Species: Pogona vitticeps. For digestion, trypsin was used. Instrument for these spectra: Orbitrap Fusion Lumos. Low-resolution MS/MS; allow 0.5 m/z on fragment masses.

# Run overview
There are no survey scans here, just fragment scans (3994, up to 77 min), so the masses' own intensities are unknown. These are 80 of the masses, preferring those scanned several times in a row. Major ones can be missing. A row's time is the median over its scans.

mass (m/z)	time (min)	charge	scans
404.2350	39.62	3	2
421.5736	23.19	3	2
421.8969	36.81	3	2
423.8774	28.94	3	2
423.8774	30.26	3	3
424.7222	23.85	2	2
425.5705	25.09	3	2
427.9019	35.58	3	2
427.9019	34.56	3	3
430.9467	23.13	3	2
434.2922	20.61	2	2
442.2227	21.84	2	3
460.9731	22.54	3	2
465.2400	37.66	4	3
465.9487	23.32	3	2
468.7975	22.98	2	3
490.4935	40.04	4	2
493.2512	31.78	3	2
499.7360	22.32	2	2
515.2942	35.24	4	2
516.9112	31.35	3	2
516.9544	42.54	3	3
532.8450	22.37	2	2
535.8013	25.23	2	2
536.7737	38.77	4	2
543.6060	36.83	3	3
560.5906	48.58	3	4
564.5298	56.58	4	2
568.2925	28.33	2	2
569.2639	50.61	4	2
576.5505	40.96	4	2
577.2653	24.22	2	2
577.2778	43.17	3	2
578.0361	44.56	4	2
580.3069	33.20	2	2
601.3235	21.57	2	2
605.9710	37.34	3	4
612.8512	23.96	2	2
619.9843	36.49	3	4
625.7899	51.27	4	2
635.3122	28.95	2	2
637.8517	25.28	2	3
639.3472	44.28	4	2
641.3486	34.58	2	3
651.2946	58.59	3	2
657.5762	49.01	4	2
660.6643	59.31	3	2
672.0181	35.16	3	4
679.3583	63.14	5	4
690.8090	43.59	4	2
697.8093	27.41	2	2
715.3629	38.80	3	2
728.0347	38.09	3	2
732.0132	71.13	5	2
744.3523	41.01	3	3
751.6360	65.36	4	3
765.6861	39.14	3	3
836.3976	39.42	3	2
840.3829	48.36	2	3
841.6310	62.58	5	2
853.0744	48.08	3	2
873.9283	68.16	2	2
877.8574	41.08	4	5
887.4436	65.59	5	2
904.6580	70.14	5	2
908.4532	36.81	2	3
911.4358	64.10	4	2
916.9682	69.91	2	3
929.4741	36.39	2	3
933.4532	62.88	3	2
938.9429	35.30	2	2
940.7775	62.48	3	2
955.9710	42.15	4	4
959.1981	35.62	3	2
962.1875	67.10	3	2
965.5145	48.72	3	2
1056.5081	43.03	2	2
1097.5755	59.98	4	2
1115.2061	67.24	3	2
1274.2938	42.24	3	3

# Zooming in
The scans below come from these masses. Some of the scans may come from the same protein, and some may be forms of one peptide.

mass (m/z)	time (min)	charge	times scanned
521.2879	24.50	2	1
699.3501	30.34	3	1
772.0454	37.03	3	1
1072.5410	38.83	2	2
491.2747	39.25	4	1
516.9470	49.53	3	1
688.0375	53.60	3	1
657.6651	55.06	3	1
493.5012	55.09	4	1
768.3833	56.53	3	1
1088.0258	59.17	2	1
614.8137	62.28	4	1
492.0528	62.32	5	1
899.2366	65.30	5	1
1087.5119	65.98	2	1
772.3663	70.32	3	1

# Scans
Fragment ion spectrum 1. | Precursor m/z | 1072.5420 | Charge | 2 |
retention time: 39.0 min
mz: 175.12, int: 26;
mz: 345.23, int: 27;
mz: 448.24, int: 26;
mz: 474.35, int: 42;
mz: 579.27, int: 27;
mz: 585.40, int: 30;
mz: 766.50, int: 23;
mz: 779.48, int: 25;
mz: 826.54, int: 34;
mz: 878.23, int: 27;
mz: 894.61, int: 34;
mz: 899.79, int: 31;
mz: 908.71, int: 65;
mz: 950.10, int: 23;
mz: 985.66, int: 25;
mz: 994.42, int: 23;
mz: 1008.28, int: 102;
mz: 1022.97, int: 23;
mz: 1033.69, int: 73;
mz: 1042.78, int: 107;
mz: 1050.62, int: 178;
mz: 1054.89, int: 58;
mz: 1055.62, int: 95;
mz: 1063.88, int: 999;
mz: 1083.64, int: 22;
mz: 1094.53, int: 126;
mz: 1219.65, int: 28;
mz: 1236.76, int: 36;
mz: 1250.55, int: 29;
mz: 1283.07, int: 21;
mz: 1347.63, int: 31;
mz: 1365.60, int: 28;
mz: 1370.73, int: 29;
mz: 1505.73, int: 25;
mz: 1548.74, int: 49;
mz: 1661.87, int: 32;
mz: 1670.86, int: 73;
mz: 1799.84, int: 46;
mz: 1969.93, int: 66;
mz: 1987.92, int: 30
Match: unidentified

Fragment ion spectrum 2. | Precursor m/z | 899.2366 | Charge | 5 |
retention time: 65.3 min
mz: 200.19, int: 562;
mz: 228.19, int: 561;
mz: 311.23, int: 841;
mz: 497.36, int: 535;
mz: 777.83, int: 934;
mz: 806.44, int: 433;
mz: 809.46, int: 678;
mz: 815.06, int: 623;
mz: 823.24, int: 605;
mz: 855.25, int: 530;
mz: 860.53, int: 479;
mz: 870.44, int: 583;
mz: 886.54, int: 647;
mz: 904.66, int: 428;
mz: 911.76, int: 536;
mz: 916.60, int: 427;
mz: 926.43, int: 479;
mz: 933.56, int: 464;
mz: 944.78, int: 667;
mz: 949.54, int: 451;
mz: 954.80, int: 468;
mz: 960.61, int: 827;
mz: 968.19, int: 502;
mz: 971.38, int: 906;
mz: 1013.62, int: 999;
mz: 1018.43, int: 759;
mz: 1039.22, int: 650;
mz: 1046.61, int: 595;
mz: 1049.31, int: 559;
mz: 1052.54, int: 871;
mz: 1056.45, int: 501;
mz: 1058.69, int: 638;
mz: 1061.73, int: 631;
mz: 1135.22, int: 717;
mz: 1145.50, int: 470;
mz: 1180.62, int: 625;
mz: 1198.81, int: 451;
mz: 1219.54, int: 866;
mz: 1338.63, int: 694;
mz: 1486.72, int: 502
Match: NIIHGSDSVESAQKEINLWFKPSELVDFKSC[Carbamidomethyl]AHDWIYE, probability 90%
Source protein: Nucleoside diphosphate kinase (LOC110090964, A0A6J0VCH7)
Fragment matches:
  200.19 a2
  228.19 b2
  311.23 y2
  806.44 b8-H2O
  933.56 y7
  1052.54 b10
  1061.73 b19++
  1135.22 b20++
  1180.62 y9
  1338.63 b13

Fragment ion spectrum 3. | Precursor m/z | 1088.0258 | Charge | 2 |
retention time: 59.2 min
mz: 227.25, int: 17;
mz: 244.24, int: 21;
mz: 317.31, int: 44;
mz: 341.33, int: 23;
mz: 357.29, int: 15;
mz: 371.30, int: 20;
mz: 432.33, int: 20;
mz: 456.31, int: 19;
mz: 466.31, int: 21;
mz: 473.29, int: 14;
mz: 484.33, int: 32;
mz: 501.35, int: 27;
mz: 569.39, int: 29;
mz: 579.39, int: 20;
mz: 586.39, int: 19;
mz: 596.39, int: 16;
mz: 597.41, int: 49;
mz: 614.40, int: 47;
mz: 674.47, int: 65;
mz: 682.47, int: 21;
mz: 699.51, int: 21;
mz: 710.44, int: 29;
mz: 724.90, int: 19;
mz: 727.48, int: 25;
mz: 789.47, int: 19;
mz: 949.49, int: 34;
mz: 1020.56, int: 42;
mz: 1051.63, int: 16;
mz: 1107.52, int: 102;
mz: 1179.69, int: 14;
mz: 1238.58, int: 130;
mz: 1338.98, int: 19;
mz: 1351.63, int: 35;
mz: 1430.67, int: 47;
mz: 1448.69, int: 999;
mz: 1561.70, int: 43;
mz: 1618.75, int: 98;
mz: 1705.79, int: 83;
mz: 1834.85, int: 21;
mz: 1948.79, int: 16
Match: ILNESGLPIMSAC[Carbamidomethyl]DLEDAAR, probability 99%
Source protein: Succinate--CoA ligase [GDP-forming] subunit beta, mitochondrial (SUCLG2, A0A6J0UGX2)
Fragment matches:
  227.25 b2
  317.31 y3
  341.33 b3
  432.33 y4
  586.39 a6
  596.39 b6-H2O
  597.41 b6-NH3
  614.40 b6
  674.47 y6
  699.51 a7
  710.44 b7-NH3
  727.48 b7
  789.47 y7
  949.49 y8
  1020.56 y9
  1051.63 b10-NH3
  1107.52 y10
  1238.58 y11
  1351.63 y12
  1430.67 y13-H2O
  1448.69 y13
  1561.70 y14
  1618.75 y15
  1705.79 y16
  1834.85 y17

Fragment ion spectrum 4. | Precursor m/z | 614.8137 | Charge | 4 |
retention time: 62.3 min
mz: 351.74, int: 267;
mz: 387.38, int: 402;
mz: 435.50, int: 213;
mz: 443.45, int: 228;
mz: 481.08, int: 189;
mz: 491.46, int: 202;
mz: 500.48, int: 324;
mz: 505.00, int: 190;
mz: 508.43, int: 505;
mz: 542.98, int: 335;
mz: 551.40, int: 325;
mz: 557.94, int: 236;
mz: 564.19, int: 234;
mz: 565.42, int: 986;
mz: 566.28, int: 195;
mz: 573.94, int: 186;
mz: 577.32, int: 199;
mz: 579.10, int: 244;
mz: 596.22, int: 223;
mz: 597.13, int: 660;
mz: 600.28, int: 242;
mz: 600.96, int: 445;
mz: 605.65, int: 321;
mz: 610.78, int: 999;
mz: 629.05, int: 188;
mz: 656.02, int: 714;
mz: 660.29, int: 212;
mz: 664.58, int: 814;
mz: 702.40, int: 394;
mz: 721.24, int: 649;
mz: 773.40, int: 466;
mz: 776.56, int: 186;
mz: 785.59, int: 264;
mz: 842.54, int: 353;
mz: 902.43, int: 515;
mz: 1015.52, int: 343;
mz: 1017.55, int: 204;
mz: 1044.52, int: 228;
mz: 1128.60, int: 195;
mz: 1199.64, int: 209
Match: RMEKDLNELQALIEAHFENR, probability 99%
Source protein: Troponin T, cardiac muscle isoform X1 (TNNT2, A0ABM5G6F0)
Fragment matches:
  351.74 y5++
  387.38 b6++ or y6++
  481.08 y12+++
  508.43 y8++
  565.42 y4 or b9++
  600.28 y10++
  660.29 b5
  664.58 y11++
  702.40 y5
  721.24 y12++ or b12++
  773.40 y6 or b6
  776.56 y13-H2O++
  785.59 y13++
  842.54 y14++ or b14++
  902.43 y7
  1015.52 y8
  1128.60 y9
  1199.64 y10

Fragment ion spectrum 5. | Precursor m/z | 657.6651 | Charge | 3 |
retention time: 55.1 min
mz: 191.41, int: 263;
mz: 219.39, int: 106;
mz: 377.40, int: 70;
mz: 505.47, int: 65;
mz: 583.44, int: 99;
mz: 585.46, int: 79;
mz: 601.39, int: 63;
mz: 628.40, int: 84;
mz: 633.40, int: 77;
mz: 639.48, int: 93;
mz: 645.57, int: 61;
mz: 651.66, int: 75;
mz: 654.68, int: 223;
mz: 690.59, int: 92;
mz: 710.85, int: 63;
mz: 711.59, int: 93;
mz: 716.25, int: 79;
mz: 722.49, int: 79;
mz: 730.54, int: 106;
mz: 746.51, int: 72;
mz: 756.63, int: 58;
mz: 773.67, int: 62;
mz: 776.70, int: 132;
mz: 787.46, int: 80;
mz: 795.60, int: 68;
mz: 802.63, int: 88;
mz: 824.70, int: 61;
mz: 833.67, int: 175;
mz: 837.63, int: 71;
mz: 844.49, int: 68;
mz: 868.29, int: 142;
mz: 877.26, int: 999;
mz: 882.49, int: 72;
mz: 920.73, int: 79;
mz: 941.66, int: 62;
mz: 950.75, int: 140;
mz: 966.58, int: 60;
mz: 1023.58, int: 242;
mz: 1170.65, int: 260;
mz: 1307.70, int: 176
Match: AFSNMLHFGGYLQKTEK, probability 99%
Source protein: Troponin T, cardiac muscle isoform X1 (TNNT2, A0ABM5G6F0)
Fragment matches:
  377.40 y3
  505.47 y4
  628.40 y16-H2O+++ or y16-NH3+++
  633.40 y5
  645.57 y11-H2O++
  651.66 precursor-H2O+++
  654.68 y11++
  710.85 y12++
  746.51 y6
  776.70 y13++
  833.67 y14++
  868.29 y15-H2O++ or y15-NH3++
  877.26 y15++
  941.66 y16-H2O++
  950.75 y16++
  966.58 y8
  1023.58 y9
  1170.65 y10
  1307.70 y11

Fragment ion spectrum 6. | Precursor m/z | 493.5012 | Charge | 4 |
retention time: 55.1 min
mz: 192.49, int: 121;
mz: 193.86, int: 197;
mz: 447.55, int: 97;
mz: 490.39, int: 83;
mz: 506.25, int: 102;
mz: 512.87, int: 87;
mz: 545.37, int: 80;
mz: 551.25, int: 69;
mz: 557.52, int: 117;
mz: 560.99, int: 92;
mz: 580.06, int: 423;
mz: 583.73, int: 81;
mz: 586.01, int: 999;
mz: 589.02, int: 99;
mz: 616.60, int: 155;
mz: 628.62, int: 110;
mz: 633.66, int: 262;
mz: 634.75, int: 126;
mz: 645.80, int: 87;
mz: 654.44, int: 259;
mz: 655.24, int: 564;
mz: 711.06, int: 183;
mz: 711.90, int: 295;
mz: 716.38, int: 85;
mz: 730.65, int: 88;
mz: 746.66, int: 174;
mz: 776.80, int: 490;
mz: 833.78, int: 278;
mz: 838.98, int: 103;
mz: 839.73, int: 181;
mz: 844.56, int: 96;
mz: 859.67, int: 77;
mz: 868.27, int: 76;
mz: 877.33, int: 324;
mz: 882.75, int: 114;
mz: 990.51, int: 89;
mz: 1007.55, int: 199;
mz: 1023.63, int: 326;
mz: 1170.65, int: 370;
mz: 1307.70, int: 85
The same neutral mass as scan 5, in a different charge state and at about the same time. The peaks in common include that scan's y9, y10, y11, y11++, y12++, y13++, y14++ and y15++.
Match: AFSNMLHFGGYLQKTEK, probability 99%
Source protein: Troponin T, cardiac muscle isoform X1 (TNNT2, A0ABM5G6F0)
Fragment matches:
  551.25 b5
  586.01 y10++
  616.60 y5-NH3
  633.66 y5
  634.75 y5 isotope
  654.44 y11++
  711.06 y12++
  746.66 y6
  776.80 y13++
  833.78 y14++
  839.73 b15-H2O++
  868.27 y15-H2O++
  877.33 y15++
  1023.63 y9
  1170.65 y10
  1307.70 y11

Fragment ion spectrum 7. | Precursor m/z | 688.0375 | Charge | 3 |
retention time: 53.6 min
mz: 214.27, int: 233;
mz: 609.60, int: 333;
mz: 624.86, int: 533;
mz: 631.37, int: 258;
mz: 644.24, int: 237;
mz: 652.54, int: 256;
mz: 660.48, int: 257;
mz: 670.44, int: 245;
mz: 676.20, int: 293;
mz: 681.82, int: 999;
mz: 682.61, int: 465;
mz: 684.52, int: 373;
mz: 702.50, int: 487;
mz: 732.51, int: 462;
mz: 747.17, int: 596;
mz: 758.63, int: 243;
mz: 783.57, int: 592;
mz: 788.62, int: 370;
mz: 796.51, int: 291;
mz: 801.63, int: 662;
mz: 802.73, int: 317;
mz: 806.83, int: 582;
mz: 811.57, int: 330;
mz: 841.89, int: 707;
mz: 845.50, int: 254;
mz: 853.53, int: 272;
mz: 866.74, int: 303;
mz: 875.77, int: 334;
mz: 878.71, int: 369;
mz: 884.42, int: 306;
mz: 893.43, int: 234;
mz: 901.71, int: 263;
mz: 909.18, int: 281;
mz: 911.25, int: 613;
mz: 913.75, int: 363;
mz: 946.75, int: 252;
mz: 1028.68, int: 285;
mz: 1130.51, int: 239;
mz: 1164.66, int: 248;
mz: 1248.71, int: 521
Match: QLAEQMIGYNLVTKQTPK, probability 90%
Source protein: Succinate--CoA ligase [GDP-forming] subunit beta, mitochondrial (SUCLG2, A0A6J0UGX2)
Fragment matches:
  214.27 a2
  624.86 y11++
  631.37 b11++
  681.82 y12++
  702.50 y6
  747.17 y13++
  796.51 b7-H2O
  801.63 y7
  802.73 y7 isotope
  853.53 b8-H2O
  875.77 y15++
  911.25 y16++
  1028.68 y9
  1130.51 b10-H2O
  1248.71 y11

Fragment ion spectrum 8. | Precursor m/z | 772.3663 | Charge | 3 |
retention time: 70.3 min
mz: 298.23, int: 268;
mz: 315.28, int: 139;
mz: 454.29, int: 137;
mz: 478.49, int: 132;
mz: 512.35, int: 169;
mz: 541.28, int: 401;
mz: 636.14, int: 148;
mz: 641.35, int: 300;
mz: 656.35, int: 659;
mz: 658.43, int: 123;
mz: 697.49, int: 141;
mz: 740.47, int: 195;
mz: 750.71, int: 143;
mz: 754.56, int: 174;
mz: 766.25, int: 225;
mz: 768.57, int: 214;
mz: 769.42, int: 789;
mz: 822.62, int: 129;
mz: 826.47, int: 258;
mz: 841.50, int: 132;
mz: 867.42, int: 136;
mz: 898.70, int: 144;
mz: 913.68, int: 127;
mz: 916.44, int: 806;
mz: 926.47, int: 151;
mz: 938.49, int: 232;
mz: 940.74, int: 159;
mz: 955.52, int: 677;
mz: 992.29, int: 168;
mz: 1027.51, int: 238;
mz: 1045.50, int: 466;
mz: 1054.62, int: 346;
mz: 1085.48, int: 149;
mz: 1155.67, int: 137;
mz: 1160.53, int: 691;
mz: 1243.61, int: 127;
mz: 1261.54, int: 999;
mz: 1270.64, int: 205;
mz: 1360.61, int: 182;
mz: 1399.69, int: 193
Match: WKPATLEEVTDEFLDSC[Carbamidomethyl]FK, probability 99%
Source protein: 3-hydroxyisobutyryl-CoA hydrolase (HIBCH, A0A6J0UH46)
Fragment matches:
  298.23 b2-NH3
  315.28 b2
  454.29 y3
  478.49 b8++
  541.28 y4
  636.14 b11++
  656.35 y5
  697.49 b6
  769.42 y6
  826.47 b7
  916.44 y7
  938.49 b8-NH3
  955.52 b8
  1027.51 y8-H2O
  1045.50 y8
  1054.62 b9
  1085.48 b18++
  1155.67 b10
  1160.53 y9
  1261.54 y10
  1270.64 b11
  1360.61 y11
  1399.69 b12

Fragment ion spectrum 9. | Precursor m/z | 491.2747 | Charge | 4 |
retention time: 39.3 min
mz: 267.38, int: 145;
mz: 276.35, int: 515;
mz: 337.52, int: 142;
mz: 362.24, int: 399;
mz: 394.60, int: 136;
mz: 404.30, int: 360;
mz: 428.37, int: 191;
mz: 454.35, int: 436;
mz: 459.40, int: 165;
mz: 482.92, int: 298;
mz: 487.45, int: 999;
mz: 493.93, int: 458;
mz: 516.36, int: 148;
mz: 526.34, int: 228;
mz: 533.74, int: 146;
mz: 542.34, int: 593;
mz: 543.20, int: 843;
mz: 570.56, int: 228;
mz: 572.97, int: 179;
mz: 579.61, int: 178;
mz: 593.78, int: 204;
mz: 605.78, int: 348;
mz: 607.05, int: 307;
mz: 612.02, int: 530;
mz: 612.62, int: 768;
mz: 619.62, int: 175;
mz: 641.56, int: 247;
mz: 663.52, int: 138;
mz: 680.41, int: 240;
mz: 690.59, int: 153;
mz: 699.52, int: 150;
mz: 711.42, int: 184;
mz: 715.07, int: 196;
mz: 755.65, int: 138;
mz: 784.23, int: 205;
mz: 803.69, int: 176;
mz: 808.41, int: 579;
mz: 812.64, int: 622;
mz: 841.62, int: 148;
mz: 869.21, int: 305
Match: KPLNIDHLNEDKLREK, probability 99%
Source protein: Troponin T, cardiac muscle isoform X1 (TNNT2, A0ABM5G6F0)
Fragment matches:
  276.35 y2
  459.40 y7++
  516.36 y8++
  542.34 y13+++
  572.97 y9++
  612.02 y15+++
  641.56 y10++
  755.65 y12++
  812.64 y13++
  869.21 y14++

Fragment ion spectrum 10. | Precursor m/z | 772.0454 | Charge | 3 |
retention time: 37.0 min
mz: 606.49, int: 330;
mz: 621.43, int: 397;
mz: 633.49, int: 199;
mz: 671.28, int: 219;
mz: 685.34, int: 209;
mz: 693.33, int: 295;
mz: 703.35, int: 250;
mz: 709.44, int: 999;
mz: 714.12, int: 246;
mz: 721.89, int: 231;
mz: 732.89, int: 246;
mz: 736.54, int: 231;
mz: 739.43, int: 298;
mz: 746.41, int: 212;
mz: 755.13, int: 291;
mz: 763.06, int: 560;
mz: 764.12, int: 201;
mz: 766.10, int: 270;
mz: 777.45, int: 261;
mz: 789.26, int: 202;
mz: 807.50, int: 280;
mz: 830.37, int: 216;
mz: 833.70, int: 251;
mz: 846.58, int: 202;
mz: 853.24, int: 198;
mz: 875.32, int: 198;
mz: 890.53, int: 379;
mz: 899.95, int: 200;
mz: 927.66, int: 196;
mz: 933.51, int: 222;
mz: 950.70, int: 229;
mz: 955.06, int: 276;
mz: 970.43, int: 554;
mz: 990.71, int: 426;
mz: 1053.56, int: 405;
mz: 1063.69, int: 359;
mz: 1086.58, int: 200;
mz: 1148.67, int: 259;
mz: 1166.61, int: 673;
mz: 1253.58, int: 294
Match: NIHQQPQSQSPVYNSSASVSR, probability 90%
Source protein: Paxillin isoform X1 (PXN, A0ABM5F2Q2)
Fragment matches:
  606.49 y6
  621.43 b5
  693.33 y7
  766.10 precursor-H2O+++
  807.50 y8
  846.58 b7
  933.51 b8
  970.43 y9
  1148.67 b10
  1166.61 y11
  1253.58 y12

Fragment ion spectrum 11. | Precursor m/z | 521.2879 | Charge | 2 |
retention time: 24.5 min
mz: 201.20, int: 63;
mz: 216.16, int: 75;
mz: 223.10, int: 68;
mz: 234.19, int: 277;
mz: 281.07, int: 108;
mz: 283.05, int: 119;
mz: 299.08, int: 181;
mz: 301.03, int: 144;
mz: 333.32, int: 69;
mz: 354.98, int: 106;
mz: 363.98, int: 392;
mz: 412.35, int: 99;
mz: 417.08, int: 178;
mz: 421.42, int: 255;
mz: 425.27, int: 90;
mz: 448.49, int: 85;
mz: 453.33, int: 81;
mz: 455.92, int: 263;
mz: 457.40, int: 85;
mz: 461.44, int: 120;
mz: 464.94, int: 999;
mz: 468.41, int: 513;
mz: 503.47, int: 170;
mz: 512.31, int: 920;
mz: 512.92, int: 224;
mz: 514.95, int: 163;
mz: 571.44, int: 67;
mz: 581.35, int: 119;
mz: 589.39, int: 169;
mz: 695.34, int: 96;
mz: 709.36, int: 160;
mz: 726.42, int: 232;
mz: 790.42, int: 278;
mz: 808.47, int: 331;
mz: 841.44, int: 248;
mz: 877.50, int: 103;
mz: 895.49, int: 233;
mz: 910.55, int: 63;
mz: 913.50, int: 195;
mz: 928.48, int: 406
Match: ISDHQKVSK, probability 99%
Source protein: Troponin T, cardiac muscle isoform X1 (TNNT2, A0ABM5G6F0)
Fragment matches:
  201.20 b2
  216.16 y2-H2O
  234.19 y2
  333.32 y3
  363.98 y6++
  412.35 y7-H2O++
  421.42 y7++
  425.27 a4
  448.49 b8++
  453.33 b4
  455.92 y8-H2O++
  461.44 y4
  464.94 y8++
  512.31 precursor-H2O++
  571.44 y5-H2O
  581.35 b5
  589.39 y5
  709.36 b6
  726.42 y6
  790.42 b7-H2O
  808.47 b7
  841.44 y7
  877.50 b8-H2O
  895.49 b8
  910.55 y8-H2O
  928.48 y8

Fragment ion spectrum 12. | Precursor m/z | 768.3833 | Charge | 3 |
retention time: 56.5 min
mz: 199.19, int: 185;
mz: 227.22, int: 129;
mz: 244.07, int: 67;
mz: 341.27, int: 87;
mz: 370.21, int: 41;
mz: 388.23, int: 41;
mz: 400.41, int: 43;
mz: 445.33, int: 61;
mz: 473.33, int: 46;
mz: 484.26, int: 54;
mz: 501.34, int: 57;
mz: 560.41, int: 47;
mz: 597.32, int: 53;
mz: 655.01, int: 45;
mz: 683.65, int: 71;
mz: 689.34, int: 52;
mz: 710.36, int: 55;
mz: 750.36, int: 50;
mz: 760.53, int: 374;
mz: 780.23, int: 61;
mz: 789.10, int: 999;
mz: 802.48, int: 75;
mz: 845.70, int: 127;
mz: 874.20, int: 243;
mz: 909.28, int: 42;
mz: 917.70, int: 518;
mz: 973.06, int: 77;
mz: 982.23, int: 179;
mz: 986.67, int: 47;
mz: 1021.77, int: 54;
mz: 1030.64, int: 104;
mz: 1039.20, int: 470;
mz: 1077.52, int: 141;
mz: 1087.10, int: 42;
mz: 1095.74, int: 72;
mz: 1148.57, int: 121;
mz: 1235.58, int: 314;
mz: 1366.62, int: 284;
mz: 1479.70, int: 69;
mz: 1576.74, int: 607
Relative to scan 3, the neutral mass is about 128.09 Da heavier. Recurring here: scan 3's b2 and b3. Moved by the same mass: that scan's y3 to 445.33 (y4 here), y4 to 560.41 (y5 here), y6 to 802.48 (y7 here), y8 to 1077.52 (y9 here), y9 to 1148.57 (y10 here).
Match: ILNESGLPIMSAC[Carbamidomethyl]DLEDAARK, probability 99%
Source protein: Succinate--CoA ligase [GDP-forming] subunit beta, mitochondrial (SUCLG2, A0A6J0UGX2)
Fragment matches:
  199.19 a2
  227.22 b2
  341.27 b3
  445.33 y4
  560.41 y5
  597.32 b6-NH3
  655.01 y18+++
  689.34 y6
  710.36 b7-NH3
  789.10 y14++
  802.48 y7
  845.70 y15++
  874.20 y16++
  917.70 y17++
  973.06 y18-H2O++
  982.23 y18++
  1039.20 y19++
  1077.52 y9
  1095.74 y20++
  1148.57 y10
  1235.58 y11
  1366.62 y12
  1479.70 y13
  1576.74 y14

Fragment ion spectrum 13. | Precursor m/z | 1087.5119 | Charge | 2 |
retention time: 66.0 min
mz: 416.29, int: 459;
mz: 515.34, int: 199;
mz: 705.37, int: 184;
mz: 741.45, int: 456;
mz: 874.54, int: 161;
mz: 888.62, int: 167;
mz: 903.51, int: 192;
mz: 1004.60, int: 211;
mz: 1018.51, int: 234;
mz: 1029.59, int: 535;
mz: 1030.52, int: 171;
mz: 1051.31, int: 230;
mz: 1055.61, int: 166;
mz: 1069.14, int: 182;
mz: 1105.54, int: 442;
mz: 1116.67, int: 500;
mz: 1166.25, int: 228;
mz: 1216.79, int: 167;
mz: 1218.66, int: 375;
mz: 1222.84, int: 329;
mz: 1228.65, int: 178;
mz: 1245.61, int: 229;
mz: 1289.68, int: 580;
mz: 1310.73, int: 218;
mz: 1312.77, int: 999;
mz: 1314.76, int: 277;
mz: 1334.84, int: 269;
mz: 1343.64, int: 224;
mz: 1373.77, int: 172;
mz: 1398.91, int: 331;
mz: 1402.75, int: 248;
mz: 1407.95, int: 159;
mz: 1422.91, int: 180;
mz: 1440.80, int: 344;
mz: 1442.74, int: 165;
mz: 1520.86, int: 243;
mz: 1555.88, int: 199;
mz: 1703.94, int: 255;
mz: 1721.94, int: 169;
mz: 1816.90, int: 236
Match: MSSFGDFIALSDIC[Carbamidomethyl]DVPTAK, probability 90%
Source protein: Bifunctional purine biosynthesis protein ATIC (ATIC, A0A6J0U455)
Fragment matches:
  416.29 y4
  515.34 y5
  903.51 y8
  1018.51 y9
  1105.54 y10
  1218.66 y11
  1289.68 y12
  1402.75 y13
  1703.94 y16-H2O
  1721.94 y16

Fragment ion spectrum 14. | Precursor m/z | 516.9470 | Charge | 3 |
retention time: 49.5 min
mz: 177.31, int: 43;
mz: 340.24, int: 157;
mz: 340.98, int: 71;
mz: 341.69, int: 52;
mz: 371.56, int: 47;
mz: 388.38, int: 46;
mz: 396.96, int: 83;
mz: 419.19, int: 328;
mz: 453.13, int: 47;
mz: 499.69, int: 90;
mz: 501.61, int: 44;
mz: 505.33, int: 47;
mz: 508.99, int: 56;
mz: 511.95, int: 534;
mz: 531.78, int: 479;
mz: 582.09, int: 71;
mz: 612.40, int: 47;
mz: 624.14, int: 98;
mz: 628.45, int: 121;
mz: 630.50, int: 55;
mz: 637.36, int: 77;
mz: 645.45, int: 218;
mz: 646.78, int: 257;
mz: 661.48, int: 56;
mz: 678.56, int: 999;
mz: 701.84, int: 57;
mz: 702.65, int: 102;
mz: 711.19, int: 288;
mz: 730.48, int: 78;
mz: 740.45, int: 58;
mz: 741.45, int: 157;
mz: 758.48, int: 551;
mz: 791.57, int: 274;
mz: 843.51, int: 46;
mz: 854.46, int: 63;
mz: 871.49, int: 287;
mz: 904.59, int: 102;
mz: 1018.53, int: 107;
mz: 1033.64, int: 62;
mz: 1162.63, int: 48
Match: KEEEELIFLKDR, probability 99%
Source protein: Troponin T, cardiac muscle isoform X1 (TNNT2, A0ABM5G6F0)
Fragment matches:
  531.78 y4
  582.09 y9++
  628.45 b5-NH3
  630.50 b10++
  637.36 y10-H2O++
  645.45 b5
  646.78 y10++
  661.48 y5-NH3
  678.56 y5
  711.19 y11++
  740.45 b6-H2O
  741.45 b6-NH3
  758.48 b6
  791.57 y6
  854.46 b7-NH3
  871.49 b7
  904.59 y7
  1018.53 b8
  1033.64 y8
  1162.63 y9

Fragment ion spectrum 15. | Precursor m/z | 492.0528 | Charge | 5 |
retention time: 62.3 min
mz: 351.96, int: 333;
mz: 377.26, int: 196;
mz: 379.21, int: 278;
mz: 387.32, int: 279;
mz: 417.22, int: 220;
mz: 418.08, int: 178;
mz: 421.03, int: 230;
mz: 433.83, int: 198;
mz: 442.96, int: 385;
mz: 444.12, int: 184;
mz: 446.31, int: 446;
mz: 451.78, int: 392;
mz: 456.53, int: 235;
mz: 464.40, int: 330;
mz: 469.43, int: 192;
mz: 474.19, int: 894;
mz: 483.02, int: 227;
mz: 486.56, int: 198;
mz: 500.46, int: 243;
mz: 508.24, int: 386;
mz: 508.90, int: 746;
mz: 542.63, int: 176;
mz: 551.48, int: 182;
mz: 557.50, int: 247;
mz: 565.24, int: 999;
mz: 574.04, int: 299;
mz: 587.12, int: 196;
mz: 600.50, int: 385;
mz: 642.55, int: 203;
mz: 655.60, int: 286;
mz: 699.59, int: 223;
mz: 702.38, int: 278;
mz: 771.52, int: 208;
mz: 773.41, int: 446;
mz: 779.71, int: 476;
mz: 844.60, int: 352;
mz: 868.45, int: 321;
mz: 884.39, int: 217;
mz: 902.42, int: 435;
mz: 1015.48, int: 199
The same neutral mass as scan 4, at another charge and at about the same time. Recurring here: scan 4's y5, y5++, y7, y8, y8++ and y10++.
Match: RMEKDLNELQALIEAHFENR, probability 99%
Source protein: Troponin T, cardiac muscle isoform X1 (TNNT2, A0ABM5G6F0)
Fragment matches:
  351.96 y5++
  387.32 b6++ or y6++
  417.22 b3
  451.78 y7++
  508.24 y8++
  508.90 b8++
  565.24 y4
  600.50 y10++
  702.38 y5
  773.41 y6 or b6
  884.39 y7-H2O
  902.42 y7
  1015.48 y8

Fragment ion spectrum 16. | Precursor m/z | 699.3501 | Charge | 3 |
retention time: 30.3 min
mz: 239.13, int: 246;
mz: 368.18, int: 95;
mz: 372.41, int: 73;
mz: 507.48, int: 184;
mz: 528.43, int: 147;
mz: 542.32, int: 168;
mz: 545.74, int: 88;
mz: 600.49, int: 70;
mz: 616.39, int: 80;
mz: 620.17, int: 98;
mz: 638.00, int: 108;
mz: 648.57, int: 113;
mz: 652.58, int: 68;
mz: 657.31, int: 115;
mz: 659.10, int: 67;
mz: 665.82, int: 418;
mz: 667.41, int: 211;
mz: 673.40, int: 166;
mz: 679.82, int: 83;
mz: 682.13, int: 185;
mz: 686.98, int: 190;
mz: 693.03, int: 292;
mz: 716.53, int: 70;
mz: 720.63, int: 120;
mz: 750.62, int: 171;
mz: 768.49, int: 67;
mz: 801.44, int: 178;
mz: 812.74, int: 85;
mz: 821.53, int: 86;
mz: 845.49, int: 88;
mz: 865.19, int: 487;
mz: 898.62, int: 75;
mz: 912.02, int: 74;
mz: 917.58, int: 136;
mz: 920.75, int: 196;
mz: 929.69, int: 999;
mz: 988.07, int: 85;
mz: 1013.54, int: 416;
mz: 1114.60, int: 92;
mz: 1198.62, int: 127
Match: THESSDIKGKPDQGPSSVAR, probability 99%
Source protein: Echinoderm microtubule-associated protein-like 3 isoform X2 (EML3, A0ABM5F4K7)
Fragment matches:
  239.13 b2
  368.18 b3
  507.48 y10++
  542.32 b5 or b10++
  616.39 y6
  620.17 y18+++
  648.57 b12++
  657.31 b6
  665.82 y19+++
  673.40 y7
  720.63 y14++
  801.44 y8
  821.53 y16++
  865.19 y17++
  929.69 y18++
  1013.54 y10
  1198.62 y12

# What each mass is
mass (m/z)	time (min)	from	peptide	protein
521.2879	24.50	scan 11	ISDHQKVSK	TNNT2
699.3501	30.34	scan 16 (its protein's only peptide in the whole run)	THESSDIKGKPDQGPSSVAR	EML3 (rests on one peptide)
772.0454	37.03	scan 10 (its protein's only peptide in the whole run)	NIHQQPQSQSPVYNSSASVSR	PXN (rests on one peptide)
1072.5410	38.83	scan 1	unlabelled	-
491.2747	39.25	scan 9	KPLNIDHLNEDKLREK	TNNT2
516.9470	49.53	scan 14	KEEEELIFLKDR	TNNT2
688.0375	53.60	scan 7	QLAEQMIGYNLVTKQTPK	SUCLG2
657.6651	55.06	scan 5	AFSNMLHFGGYLQKTEK	TNNT2
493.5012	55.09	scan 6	AFSNMLHFGGYLQKTEK	TNNT2
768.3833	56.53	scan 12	ILNESGLPIMSAC[Carbamidomethyl]DLEDAARK	SUCLG2
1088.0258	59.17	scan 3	ILNESGLPIMSAC[Carbamidomethyl]DLEDAAR	SUCLG2
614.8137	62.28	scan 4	RMEKDLNELQALIEAHFENR	TNNT2
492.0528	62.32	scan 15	RMEKDLNELQALIEAHFENR	TNNT2
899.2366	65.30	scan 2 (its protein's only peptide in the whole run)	NIIHGSDSVESAQKEINLWFKPSELVDFKSC[Carbamidomethyl]AHDWIYE	Nucleoside diphosphate kinase (A0A6J0VCH7) (rests on one peptide)
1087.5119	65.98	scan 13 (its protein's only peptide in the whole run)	MSSFGDFIALSDIC[Carbamidomethyl]DVPTAK	ATIC (rests on one peptide)
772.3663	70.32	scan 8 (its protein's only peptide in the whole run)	WKPATLEEVTDEFLDSC[Carbamidomethyl]FK	HIBCH (rests on one peptide)

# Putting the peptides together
- Scans 3, 7 and 12: 3 peptides of Succinate--CoA ligase [GDP-forming] subunit beta, mitochondrial (SUCLG2, A0A6J0UGX2). These scans cover residues 117-134 and 406-426 of its 434 residues.
- Scans 4, 5, 6, 9, 11, 14 and 15: 5 peptides of Troponin T, cardiac muscle isoform X1 (TNNT2, A0ABM5G6F0). These scans cover residues 121-140, 142-153, 204-220, 241-256 and 292-300 of its 313 residues.